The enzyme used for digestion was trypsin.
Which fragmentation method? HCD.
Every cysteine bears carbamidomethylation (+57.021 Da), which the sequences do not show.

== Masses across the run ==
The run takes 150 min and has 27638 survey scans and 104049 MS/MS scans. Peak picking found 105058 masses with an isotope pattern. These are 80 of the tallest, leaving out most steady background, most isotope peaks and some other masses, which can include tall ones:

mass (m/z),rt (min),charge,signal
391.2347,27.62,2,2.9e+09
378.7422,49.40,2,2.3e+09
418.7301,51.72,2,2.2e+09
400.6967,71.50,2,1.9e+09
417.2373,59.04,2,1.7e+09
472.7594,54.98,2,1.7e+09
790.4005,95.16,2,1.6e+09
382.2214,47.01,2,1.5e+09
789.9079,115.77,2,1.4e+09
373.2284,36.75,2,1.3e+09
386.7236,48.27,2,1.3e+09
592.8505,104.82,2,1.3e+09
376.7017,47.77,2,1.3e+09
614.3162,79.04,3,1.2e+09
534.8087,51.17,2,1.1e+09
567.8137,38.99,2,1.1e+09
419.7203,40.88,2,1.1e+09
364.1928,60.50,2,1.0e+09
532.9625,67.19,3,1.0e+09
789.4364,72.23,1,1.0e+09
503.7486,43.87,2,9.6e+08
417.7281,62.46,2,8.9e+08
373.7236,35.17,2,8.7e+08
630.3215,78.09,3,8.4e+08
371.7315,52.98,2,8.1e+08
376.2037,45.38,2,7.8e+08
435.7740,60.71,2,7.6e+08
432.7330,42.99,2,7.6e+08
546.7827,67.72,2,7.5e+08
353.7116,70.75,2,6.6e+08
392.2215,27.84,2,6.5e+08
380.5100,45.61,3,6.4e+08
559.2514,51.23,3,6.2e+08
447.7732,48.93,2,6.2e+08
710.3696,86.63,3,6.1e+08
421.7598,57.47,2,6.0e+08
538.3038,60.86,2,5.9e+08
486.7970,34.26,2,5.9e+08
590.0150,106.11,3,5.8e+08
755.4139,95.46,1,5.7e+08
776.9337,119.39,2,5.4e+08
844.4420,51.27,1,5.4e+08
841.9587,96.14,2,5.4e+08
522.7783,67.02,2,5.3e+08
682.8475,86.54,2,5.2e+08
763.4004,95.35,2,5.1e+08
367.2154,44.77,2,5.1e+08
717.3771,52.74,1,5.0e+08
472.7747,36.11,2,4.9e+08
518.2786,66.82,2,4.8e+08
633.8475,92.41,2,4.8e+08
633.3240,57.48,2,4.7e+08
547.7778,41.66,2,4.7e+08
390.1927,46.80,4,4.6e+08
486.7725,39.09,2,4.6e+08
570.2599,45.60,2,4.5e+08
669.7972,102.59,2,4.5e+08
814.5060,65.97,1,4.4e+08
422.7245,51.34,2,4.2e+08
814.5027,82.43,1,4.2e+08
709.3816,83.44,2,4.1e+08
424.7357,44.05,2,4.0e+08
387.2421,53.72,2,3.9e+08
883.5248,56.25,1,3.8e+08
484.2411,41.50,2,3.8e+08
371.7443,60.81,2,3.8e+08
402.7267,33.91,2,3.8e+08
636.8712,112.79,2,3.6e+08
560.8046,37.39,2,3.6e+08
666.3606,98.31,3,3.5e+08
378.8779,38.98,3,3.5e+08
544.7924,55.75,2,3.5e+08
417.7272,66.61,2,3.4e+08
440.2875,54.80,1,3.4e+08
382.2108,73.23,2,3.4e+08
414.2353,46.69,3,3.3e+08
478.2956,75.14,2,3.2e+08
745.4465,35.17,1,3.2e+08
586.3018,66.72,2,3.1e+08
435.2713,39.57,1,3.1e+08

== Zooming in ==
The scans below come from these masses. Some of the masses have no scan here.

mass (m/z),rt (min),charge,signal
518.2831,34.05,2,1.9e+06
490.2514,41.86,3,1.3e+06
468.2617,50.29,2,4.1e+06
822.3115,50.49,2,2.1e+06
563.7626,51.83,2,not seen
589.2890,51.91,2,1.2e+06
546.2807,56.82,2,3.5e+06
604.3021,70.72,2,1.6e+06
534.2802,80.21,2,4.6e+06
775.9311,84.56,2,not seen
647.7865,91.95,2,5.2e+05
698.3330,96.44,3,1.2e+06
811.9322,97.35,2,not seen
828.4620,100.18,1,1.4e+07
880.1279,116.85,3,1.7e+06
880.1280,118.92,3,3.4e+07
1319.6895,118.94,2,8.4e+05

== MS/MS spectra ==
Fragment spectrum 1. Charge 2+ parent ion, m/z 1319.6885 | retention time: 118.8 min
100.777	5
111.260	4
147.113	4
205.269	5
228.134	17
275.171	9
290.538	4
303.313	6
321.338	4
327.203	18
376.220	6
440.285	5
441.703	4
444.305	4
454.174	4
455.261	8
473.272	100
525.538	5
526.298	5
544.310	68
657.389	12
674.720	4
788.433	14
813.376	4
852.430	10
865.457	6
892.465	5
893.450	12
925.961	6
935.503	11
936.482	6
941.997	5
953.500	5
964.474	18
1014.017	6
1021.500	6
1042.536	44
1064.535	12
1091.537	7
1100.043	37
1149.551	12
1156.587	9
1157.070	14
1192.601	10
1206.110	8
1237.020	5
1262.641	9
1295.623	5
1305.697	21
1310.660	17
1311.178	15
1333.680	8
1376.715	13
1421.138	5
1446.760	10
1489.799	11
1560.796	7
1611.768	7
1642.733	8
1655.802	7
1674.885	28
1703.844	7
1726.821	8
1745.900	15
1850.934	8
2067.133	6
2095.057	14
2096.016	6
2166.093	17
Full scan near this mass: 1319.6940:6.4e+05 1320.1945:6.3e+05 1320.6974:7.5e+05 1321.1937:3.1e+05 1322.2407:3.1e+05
Putative IDs:
  GDIP(+15.99)GVVAFYGGLIAQEVLKNCSSK: less likely, 35%
Fragment matches: 147.113 y1; 935.503 y8; 1064.535 y9; 1192.601 y10; 1376.715 y12; 1489.799 y13; 1042.536 y19^2+; 1149.551 b12; 1262.641 b13; 1446.760 b15; 1703.844 b17; 2166.093 y20-NH3; 1310.660 p-H2O^2+; 1311.178 p-NH3^2+; 228.134 int. GGL; 327.203 int. GVVA

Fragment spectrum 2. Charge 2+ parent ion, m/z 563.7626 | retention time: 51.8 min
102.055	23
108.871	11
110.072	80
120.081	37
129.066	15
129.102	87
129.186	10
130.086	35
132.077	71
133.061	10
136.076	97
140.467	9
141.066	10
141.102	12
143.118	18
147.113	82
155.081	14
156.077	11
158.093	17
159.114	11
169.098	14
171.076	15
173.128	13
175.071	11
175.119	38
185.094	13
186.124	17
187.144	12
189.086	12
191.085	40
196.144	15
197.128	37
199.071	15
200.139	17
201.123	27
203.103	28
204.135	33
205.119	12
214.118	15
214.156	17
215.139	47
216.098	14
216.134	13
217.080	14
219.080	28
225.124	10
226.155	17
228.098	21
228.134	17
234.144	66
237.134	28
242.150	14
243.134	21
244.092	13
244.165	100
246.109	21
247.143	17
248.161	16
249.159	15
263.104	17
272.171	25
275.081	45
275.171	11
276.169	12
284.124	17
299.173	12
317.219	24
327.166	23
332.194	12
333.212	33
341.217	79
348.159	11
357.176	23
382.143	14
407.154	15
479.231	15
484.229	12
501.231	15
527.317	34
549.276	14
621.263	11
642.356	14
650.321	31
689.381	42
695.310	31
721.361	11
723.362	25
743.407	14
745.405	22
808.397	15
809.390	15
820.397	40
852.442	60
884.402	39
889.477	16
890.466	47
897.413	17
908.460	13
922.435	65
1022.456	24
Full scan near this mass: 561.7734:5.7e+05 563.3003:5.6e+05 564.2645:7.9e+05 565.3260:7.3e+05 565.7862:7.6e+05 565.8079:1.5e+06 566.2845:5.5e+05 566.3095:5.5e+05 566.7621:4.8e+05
Putative IDs:
  NCYNELVSK: almost certain, 98%
Fragment matches: 147.113 y1; 234.144 y2; 333.212 y3; 689.381 y6; 852.442 y7; 275.081 b2; 129.102 y1-H2O; 130.086 y1-NH3; 216.134 y2-H2O; 215.139 y4-NH3^2+; 357.176 int. NEL; 407.154 int. YNE; 102.055 E immonium; 136.076 Y immonium

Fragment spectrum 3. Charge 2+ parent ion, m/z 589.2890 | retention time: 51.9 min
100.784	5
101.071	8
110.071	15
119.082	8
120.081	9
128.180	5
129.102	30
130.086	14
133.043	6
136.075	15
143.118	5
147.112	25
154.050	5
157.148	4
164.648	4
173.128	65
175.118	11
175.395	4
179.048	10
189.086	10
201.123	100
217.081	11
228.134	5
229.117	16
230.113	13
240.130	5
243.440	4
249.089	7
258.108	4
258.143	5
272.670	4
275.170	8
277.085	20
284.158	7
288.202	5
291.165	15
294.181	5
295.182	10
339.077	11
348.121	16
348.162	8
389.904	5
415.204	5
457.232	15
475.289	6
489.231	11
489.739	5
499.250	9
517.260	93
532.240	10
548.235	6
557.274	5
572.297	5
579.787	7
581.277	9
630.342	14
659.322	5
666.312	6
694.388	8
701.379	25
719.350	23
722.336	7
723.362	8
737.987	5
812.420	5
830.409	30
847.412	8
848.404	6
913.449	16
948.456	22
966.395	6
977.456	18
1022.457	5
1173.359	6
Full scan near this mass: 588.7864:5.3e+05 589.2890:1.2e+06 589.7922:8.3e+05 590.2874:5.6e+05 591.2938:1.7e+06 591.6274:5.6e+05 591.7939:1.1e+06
Putative IDs:
  SIM(+15.99)EAIPEGSK: almost certain, 99%
Fragment matches: 147.112 y1; 291.165 y3; 517.260 y5; 630.342 y6; 701.379 y7; 977.456 y9; 489.231 y9^2+; 201.123 b2; 548.235 b5; 129.102 y1-H2O; 130.086 y1-NH3; 499.250 y5-H2O; 457.232 y9-CH4SO^2+; 284.158 b3-CH4SO; 173.128 a2; 249.089 int. M(+15.99)E-CO; 277.085 int. M(+15.99)E; 348.121 int. M(+15.99)EA

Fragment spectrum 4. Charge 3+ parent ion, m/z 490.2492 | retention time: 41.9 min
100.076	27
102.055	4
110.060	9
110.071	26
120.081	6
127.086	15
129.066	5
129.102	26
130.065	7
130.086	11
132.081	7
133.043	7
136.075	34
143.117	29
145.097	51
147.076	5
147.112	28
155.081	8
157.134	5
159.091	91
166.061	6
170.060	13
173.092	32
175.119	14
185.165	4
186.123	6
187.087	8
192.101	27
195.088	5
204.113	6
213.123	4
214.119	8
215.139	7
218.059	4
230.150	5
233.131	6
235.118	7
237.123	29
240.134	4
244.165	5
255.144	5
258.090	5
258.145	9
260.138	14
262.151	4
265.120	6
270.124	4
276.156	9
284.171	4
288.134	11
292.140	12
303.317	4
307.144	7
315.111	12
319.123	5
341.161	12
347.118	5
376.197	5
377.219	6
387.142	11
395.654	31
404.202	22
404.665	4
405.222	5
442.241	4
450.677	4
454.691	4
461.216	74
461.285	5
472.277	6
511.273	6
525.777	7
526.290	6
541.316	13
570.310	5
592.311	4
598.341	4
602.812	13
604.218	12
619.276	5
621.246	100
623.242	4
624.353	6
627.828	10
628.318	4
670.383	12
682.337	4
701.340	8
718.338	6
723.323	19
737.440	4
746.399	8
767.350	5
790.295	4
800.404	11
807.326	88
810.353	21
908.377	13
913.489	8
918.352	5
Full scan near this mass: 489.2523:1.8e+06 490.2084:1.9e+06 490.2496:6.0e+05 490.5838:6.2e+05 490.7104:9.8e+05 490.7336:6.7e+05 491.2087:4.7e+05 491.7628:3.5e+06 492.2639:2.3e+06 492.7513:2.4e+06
Putative IDs:
  YTPGHIVCVGTHK: almost certain, 99%
Fragment matches: 147.112 y1; 284.171 y2; 442.241 y4; 541.316 y5; 701.340 y6; 800.404 y7; 913.489 y8; 525.777 y9^2+; 602.812 y11^2+; 265.120 b2; 129.102 y1-H2O; 130.086 y1-NH3; 262.151 y5-H2O^2+; 237.123 a2; 110.071 H immonium; 133.043 C(cam) immonium; 136.075 Y immonium

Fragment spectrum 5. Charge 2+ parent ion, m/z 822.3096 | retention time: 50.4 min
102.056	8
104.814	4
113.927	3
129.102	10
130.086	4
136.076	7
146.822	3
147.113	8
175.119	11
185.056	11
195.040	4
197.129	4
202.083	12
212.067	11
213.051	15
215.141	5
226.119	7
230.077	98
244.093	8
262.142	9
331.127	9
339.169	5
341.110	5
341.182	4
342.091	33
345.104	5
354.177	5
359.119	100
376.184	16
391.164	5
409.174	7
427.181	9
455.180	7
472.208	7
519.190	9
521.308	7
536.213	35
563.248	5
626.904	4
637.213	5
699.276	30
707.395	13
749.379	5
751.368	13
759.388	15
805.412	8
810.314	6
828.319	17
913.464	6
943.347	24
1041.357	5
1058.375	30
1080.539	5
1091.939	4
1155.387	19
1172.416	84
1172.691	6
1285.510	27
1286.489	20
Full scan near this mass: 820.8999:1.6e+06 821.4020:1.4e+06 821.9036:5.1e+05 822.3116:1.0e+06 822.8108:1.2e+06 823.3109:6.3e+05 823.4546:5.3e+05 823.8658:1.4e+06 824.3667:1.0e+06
Putative IDs:
  DNEINDDEYCNDK: almost certain, 99%
Fragment matches: 147.113 y1; 262.142 y2; 376.184 y3; 536.213 y4; 699.276 y5; 828.319 y6; 943.347 y7; 1058.375 y8; 1172.416 y9; 1285.510 y10; 230.077 b2; 359.119 b3; 472.208 b4; 129.102 y1-H2O; 130.086 y1-NH3; 519.190 y4-NH3; 810.314 y6-H2O; 1041.357 y8-NH3; 1155.387 y9-NH3; 212.067 b2-H2O; 213.051 b2-NH3; 341.110 b3-H2O; 342.091 b3-NH3; 455.180 b4-NH3; 202.083 a2; 331.127 a3; 244.093 int. NE; 345.104 int. NDD; 102.056 E immonium; 136.076 Y immonium

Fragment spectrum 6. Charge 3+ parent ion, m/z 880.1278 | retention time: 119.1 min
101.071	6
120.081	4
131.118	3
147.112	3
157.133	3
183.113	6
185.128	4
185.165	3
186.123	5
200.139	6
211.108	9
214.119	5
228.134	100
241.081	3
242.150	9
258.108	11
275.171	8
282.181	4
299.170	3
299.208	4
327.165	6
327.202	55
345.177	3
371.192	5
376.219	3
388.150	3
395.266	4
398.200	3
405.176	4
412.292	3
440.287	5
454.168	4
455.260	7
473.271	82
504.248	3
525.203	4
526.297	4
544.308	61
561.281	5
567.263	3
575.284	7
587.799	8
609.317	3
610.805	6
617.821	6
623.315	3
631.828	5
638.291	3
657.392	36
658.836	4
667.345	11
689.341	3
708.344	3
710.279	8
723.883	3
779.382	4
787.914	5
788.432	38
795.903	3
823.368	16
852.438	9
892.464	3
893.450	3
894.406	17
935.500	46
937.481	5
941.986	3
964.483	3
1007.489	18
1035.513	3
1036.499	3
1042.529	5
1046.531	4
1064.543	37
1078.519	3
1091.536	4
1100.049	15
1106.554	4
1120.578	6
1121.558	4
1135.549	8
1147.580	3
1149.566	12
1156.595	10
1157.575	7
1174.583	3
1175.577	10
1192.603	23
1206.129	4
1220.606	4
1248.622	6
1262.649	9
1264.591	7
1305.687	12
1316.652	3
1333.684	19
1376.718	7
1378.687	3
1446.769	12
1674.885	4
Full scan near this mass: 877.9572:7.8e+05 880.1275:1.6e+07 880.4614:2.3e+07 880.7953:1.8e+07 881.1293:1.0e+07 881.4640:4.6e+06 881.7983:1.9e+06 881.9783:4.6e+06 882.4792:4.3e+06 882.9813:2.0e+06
Putative IDs:
  GDIP(+15.99)GVVAFYGGLAIQEVLKNCSSK: less likely, 25%
  GDIP(+15.99)GVVAFYGGLIAQEVLKNCSSK: less likely, 15%
The order of two neighbouring residues is in doubt.
Fragment matches (first sequence): 147.112 y1; 935.500 y8; 1064.543 y9; 1192.603 y10; 1305.687 y11; 1376.718 y12; 1042.529 y19^2+; 1120.578 y21^2+; 1035.513 b10; 1149.566 b12; 1262.649 b13; 1333.684 b14; 1446.769 b15; 1046.531 y9-H2O; 1174.583 y10-H2O; 1175.577 y10-NH3; 587.799 y10-H2O^2+; 1121.558 a12; 228.134 int. GGL; 242.150 int. GLA; 299.170 int. GGLA; 327.202 int. GVVA; 371.192 int. IQE; 101.071 Q immonium; 120.081 F immonium

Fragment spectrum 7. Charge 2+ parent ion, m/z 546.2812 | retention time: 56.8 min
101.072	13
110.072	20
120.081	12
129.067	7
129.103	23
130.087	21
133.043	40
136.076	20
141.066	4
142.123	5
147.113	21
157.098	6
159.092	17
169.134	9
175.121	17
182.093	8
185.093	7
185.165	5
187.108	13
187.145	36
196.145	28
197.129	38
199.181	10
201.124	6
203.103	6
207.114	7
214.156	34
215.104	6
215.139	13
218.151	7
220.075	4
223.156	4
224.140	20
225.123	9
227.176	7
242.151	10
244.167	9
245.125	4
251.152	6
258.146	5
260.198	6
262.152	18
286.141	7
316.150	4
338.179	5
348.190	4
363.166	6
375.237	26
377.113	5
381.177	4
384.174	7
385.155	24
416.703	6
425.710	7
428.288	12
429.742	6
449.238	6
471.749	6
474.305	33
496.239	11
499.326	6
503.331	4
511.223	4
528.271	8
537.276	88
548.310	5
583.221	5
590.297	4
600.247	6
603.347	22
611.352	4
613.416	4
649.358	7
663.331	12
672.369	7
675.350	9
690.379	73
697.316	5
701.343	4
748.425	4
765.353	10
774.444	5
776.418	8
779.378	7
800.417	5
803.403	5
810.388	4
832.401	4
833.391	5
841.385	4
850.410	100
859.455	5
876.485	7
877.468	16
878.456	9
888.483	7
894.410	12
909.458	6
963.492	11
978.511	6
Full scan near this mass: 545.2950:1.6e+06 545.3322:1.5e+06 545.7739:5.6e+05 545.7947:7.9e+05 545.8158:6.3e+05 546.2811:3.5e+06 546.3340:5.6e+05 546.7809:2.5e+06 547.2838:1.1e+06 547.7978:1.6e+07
Putative IDs:
  QLCSEVLSR: almost certain, 99%
Fragment matches: 175.121 y1; 262.152 y2; 375.237 y3; 474.305 y4; 603.347 y5; 690.379 y6; 850.410 y7; 425.710 y7^2+; 963.492 y8; 242.151 b2; 245.125 y2-NH3; 672.369 y6-H2O; 832.401 y7-H2O; 833.391 y7-NH3; 416.703 y7-H2O^2+; 224.140 b2-H2O; 225.123 b2-NH3; 384.174 b3-H2O; 385.155 b3-NH3; 600.247 b5-H2O; 101.072 a1; 214.156 a2; 537.276 p-H2O^2+; 201.124 int. LS; 316.150 int. SEV; 377.113 int. CSE; 133.043 C(cam) immonium

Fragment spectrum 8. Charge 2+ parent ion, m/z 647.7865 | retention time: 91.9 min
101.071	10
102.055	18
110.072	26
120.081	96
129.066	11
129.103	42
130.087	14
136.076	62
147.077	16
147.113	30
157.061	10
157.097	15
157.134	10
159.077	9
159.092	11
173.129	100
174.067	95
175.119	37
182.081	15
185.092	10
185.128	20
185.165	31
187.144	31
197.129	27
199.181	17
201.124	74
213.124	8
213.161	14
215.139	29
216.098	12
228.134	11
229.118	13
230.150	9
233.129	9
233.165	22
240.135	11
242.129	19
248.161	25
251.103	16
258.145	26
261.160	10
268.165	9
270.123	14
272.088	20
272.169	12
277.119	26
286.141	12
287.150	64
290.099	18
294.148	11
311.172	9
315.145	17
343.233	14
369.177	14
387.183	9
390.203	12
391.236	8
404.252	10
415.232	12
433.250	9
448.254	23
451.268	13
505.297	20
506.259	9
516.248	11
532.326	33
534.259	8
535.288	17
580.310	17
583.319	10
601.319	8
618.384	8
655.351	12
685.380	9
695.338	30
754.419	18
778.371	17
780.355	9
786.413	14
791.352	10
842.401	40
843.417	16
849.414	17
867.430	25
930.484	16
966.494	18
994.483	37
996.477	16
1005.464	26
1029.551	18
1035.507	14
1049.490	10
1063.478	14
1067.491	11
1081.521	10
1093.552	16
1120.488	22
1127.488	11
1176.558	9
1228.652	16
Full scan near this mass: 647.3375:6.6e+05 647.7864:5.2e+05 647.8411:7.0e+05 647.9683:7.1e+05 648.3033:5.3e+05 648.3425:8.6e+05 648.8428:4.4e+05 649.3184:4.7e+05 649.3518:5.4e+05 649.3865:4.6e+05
Putative IDs:
  SSDYFDELYR: highly likely, 95%
Fragment matches: 175.119 y1; 451.268 y3; 580.310 y4; 695.338 y5; 842.401 y6; 1005.464 y7; 1120.488 y8; 290.099 b3; 157.061 b2-H2O; 272.088 b3-H2O; 147.077 a2; 102.055 E immonium; 120.081 F immonium; 136.076 Y immonium

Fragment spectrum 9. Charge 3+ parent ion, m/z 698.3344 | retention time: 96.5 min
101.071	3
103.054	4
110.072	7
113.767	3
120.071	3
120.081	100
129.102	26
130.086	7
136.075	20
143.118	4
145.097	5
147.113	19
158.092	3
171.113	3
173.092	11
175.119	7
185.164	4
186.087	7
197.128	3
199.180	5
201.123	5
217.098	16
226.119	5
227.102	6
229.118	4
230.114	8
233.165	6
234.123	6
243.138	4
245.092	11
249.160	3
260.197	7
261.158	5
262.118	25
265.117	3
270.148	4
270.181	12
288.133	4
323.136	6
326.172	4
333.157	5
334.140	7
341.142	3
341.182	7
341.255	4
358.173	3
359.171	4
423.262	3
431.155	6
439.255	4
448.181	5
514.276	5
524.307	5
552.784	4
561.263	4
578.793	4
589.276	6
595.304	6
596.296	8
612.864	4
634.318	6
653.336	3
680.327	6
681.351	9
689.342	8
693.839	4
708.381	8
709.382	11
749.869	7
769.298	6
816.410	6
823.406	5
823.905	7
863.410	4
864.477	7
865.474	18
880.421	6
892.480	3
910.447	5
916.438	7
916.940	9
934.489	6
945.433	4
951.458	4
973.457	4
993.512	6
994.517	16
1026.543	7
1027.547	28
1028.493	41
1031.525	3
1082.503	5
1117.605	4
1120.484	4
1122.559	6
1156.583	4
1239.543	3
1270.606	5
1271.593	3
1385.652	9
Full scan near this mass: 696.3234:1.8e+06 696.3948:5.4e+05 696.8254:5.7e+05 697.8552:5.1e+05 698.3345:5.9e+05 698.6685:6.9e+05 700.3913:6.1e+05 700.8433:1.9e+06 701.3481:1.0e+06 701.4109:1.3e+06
Putative IDs:
  FNADFIDNKPDYETYIK: almost certain, 99%
Fragment matches: 147.113 y1; 260.197 y2; 423.262 y3; 524.307 y4; 816.410 y6; 1028.493 y8; 1156.583 y9; 578.793 y9^2+; 1385.652 y11; 749.869 y12^2+; 823.406 y13^2+; 916.438 y15^2+; 973.457 y16^2+; 262.118 b2; 333.157 b3; 448.181 b4; 129.102 y1-H2O; 130.086 y1-NH3; 245.092 b2-NH3; 431.155 b4-NH3; 234.123 a2; 334.140 int. ADF; 341.182 int. KPD; 358.173 int. DNK; 769.298 int. PDYETY; 120.081 F immonium; 136.075 Y immonium; 823.905 y13^2+ isotope; 916.940 y15^2+ isotope

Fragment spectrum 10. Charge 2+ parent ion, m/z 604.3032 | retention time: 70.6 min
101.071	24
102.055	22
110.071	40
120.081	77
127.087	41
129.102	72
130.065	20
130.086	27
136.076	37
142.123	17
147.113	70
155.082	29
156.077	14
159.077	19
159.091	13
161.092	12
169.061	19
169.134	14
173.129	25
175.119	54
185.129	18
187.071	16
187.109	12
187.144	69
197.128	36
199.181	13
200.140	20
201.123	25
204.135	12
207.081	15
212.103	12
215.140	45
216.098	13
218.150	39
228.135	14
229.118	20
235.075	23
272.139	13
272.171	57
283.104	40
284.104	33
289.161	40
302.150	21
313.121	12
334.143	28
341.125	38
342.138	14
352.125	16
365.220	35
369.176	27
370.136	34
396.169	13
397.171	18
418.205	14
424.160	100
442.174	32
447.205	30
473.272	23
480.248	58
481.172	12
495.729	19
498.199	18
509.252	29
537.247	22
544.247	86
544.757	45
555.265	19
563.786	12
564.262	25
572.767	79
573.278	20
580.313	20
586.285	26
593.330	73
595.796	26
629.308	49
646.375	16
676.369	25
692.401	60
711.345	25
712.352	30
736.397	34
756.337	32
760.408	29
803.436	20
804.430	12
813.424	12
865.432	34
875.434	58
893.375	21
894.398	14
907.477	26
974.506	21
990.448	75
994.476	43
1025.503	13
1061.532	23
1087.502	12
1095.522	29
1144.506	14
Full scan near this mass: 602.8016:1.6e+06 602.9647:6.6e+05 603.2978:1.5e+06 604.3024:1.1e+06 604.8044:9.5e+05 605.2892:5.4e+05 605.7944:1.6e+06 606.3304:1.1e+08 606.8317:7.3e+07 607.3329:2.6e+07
Putative IDs:
  EGNSQVLDFAK: almost certain, 99%
Fragment matches: 147.113 y1; 218.150 y2; 365.220 y3; 480.248 y4; 593.330 y5; 692.401 y6; 907.477 y8; 187.071 b2; 990.448 b9; 129.102 y1-H2O; 130.086 y1-NH3; 200.140 y2-H2O; 201.123 y2-NH3; 803.436 y7-NH3; 1061.532 y10-NH3; 169.061 b2-H2O; 283.104 b3-H2O; 370.136 b4-H2O; 498.199 b5-H2O; 102.055 a1; 159.077 a2; 595.796 p-NH3^2+; 334.143 int. DFA; 101.071 Q immonium; 120.081 F immonium

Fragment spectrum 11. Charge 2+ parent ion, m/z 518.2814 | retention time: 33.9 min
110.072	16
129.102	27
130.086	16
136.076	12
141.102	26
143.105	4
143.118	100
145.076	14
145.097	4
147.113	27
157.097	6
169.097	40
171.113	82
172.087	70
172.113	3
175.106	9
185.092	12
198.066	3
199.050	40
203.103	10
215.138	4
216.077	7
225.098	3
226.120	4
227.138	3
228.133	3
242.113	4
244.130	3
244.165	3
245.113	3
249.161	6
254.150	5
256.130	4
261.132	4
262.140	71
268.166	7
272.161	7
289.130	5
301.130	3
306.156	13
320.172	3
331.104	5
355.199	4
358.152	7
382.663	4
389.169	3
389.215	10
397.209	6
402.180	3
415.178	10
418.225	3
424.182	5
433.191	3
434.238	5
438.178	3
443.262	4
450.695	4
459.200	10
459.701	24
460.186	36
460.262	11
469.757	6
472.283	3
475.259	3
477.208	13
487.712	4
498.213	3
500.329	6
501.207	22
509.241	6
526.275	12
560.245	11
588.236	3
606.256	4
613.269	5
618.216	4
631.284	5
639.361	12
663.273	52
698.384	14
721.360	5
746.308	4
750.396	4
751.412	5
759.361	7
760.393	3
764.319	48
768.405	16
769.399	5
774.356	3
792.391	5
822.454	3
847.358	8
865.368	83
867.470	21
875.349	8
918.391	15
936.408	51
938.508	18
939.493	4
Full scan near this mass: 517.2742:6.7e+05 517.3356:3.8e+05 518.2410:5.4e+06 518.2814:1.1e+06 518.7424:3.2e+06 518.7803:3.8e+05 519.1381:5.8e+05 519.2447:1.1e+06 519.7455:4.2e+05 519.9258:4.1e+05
Putative IDs:
  PAVELHGNAK: almost certain, 99%
Fragment matches: 147.113 y1; 389.215 y4; 526.275 y5; 639.361 y6; 768.405 y7; 867.470 y8; 434.238 y8^2+; 938.508 y9; 469.757 y9^2+; 169.097 b2; 268.166 b3; 397.209 b4; 129.102 y1-H2O; 130.086 y1-NH3; 750.396 y7-H2O; 141.102 a2; 110.072 H immonium

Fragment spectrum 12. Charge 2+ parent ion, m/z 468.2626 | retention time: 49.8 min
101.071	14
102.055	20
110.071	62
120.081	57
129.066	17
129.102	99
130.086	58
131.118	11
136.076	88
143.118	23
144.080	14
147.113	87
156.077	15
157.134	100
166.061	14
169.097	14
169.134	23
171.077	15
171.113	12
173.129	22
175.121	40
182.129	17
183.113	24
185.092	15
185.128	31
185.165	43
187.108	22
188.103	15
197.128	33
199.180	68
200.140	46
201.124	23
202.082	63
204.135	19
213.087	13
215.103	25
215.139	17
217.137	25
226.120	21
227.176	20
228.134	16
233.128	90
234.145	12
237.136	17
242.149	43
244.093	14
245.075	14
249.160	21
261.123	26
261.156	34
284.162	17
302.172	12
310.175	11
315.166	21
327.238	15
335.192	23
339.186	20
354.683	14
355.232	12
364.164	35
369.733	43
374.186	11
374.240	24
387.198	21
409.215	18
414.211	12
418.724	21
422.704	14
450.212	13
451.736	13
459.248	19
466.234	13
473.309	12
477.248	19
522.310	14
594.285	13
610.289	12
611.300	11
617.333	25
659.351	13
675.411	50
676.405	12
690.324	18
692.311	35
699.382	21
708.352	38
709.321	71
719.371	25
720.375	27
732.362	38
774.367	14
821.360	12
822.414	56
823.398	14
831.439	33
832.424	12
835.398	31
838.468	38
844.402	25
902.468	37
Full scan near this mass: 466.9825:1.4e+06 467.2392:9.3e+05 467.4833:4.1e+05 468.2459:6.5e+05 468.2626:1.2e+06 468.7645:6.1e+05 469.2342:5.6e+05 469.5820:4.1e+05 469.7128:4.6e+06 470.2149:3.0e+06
Putative IDs:
  PYTTVLNK: highly likely, 85%
Fragment matches: 147.113 y1; 261.156 y2; 374.240 y3; 473.309 y4; 675.411 y6; 838.468 y7; 261.123 b2; 129.102 y1-H2O; 130.086 y1-NH3; 233.128 a2; 136.076 Y immonium

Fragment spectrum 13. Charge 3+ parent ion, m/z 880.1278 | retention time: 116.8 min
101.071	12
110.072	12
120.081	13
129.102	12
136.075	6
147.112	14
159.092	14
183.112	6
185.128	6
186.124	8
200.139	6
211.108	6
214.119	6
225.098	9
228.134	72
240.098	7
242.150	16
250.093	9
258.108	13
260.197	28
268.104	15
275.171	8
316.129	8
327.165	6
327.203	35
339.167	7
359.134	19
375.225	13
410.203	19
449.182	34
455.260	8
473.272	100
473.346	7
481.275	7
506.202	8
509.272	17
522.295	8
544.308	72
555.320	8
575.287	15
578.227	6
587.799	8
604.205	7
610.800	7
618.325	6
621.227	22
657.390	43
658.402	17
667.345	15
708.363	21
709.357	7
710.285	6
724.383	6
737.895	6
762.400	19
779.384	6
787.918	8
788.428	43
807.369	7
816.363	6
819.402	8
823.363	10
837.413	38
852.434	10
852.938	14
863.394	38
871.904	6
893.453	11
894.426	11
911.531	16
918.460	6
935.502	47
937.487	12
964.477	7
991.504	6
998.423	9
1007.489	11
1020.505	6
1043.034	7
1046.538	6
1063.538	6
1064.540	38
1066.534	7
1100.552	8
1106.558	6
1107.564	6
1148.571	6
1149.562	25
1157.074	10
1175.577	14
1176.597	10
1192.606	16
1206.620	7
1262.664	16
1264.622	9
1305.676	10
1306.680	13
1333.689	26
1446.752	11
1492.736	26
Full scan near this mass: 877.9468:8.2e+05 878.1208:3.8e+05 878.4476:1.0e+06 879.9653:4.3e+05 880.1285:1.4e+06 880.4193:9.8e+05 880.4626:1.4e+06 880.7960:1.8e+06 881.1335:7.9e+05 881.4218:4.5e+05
Putative IDs:
  GDIP(+15.99)GVVAFYGGLIAQEVLKNCSSK: less likely, 35%
Fragment matches: 147.112 y1; 935.502 y8; 1064.540 y9; 1192.606 y10; 1149.562 b12; 1262.664 b13; 1446.752 b15; 129.102 y1-H2O; 578.227 y5-NH3; 819.402 y7-NH3; 410.203 y7-NH3^2+; 918.460 y8-NH3; 1046.538 y9-H2O; 1175.577 y10-NH3; 587.799 y10-H2O^2+; 101.071 Q immonium; 120.081 F immonium; 136.075 Y immonium

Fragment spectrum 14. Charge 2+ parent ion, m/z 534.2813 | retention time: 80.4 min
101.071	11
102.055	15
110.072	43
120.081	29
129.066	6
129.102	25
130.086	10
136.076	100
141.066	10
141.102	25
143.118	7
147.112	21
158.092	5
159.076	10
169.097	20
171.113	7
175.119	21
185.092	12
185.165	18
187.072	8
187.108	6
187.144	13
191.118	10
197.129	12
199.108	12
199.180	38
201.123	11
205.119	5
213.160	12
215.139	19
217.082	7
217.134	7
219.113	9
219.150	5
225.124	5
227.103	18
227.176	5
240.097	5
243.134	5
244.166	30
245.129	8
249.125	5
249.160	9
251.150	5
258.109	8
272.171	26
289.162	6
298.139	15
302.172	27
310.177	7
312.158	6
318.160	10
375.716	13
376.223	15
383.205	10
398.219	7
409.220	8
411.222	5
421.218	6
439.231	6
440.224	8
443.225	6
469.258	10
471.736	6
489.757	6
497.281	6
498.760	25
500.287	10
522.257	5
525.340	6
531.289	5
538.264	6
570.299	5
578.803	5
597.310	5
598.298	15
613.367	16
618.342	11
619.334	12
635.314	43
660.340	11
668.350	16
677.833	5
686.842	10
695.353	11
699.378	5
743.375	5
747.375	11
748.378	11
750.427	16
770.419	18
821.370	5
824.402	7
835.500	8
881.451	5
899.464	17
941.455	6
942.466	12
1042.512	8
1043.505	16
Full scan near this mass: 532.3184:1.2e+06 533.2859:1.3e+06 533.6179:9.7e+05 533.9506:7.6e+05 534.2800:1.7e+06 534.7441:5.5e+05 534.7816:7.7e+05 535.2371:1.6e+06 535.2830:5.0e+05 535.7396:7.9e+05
Putative IDs:
  APEALFHPSV: almost certain, 99%
Fragment matches: 205.119 y2; 302.172 y3; 439.231 y4; 699.378 y6; 770.419 y7; 899.464 y8; 498.760 y9^2+; 169.097 b2; 298.139 b3; 187.108 y2-H2O; 421.218 y4-H2O; 881.451 y8-H2O; 489.757 y9-H2O^2+; 748.378 b7-H2O; 141.102 a2; 398.219 int. LFH; 411.222 int. PEAL; 469.258 int. ALFH; 695.353 int. PEALFH; 102.055 E immonium; 110.072 H immonium; 120.081 F immonium

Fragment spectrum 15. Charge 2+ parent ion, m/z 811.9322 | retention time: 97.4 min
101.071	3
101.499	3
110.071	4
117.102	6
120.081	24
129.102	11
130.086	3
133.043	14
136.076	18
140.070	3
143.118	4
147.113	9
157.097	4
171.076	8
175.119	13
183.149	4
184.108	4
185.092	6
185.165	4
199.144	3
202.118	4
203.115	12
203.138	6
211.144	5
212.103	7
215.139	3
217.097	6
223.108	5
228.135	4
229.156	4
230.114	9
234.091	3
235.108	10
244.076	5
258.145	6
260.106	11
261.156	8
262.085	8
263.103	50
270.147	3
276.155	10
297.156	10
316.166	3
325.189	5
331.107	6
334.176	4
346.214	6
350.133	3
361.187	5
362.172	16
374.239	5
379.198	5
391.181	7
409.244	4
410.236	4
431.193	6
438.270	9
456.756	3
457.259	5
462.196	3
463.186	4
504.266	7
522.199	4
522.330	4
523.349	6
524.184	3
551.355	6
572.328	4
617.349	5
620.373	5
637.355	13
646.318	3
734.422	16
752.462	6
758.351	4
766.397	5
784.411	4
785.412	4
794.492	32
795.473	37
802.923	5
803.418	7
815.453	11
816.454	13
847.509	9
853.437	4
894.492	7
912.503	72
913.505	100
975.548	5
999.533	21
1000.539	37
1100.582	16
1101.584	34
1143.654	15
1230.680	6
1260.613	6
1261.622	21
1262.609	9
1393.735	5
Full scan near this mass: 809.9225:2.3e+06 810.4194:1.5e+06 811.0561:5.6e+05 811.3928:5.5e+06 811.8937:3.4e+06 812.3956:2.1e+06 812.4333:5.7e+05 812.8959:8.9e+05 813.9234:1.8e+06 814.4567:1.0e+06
Putative IDs:
  QTYSPAQIGGFVLNK: highly likely, 95%
Fragment matches: 147.113 y1; 261.156 y2; 374.239 y3; 620.373 y5; 734.422 y7; 847.509 y8; 975.548 y9; 1143.654 y11; 572.328 y11^2+; 1230.680 y12; 1393.735 y13; 230.114 b2; 129.102 y1-H2O; 130.086 y1-NH3; 212.103 b2-H2O; 462.196 b4-H2O; 463.186 b4-NH3; 758.351 b7-H2O; 101.071 a1; 202.118 a2; 802.923 p-H2O^2+; 803.418 p-NH3^2+; 120.081 F immonium; 136.076 Y immonium

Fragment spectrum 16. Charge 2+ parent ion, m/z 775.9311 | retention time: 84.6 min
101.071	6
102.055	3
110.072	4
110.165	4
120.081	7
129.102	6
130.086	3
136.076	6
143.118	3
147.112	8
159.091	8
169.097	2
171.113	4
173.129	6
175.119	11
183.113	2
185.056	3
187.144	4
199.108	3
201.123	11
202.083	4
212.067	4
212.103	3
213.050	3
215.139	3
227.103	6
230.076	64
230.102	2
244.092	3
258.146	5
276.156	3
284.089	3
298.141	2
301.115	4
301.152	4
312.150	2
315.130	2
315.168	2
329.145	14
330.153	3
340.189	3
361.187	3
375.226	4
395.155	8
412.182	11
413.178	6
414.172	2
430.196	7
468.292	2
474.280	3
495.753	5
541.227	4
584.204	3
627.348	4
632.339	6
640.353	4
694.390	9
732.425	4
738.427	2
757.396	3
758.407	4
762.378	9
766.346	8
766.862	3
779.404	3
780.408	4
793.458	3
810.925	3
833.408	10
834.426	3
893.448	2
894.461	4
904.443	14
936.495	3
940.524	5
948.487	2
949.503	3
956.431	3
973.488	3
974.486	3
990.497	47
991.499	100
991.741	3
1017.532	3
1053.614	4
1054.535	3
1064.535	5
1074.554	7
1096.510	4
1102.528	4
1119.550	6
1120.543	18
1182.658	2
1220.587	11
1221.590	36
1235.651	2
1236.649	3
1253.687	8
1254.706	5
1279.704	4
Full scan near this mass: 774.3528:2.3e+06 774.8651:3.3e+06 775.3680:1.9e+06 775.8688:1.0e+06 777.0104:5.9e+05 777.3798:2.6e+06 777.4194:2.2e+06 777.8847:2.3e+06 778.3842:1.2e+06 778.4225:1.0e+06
Putative IDs:
  TVAPELFVPEHAIK: highly likely, 90%
Fragment matches: 147.112 y1; 468.292 y4; 694.390 y6; 793.458 y7; 940.524 y8; 1053.614 y9; 1182.658 y10; 1279.704 y11; 640.353 y11^2+; 201.123 b2; 758.407 b7; 129.102 y1-H2O; 130.086 y1-NH3; 183.113 b2-H2O; 173.129 a2; 102.055 E immonium; 110.072 H immonium; 120.081 F immonium

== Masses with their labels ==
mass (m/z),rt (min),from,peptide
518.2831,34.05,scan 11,PAVELHGNAK
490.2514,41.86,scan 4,YTPGHIVCVGTHK
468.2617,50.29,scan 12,PYTTVLNK
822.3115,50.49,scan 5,DNEINDDEYCNDK
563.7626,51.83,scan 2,NCYNELVSK
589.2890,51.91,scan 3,SIM(+15.99)EAIPEGSK
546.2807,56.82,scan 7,QLCSEVLSR
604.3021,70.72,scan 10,EGNSQVLDFAK
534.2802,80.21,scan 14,APEALFHPSV
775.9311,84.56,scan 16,TVAPELFVPEHAIK
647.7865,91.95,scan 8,SSDYFDELYR
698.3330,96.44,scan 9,FNADFIDNKPDYETYIK
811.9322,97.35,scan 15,QTYSPAQIGGFVLNK
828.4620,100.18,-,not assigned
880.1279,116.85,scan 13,GDIP(+15.99)GVVAFYGGLIAQEVLKNCSSK (only a guess)
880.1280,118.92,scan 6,GDIP(+15.99)GVVAFYGGLAIQEVLKNCSSK (only a guess)
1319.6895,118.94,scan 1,GDIP(+15.99)GVVAFYGGLIAQEVLKNCSSK (only a guess)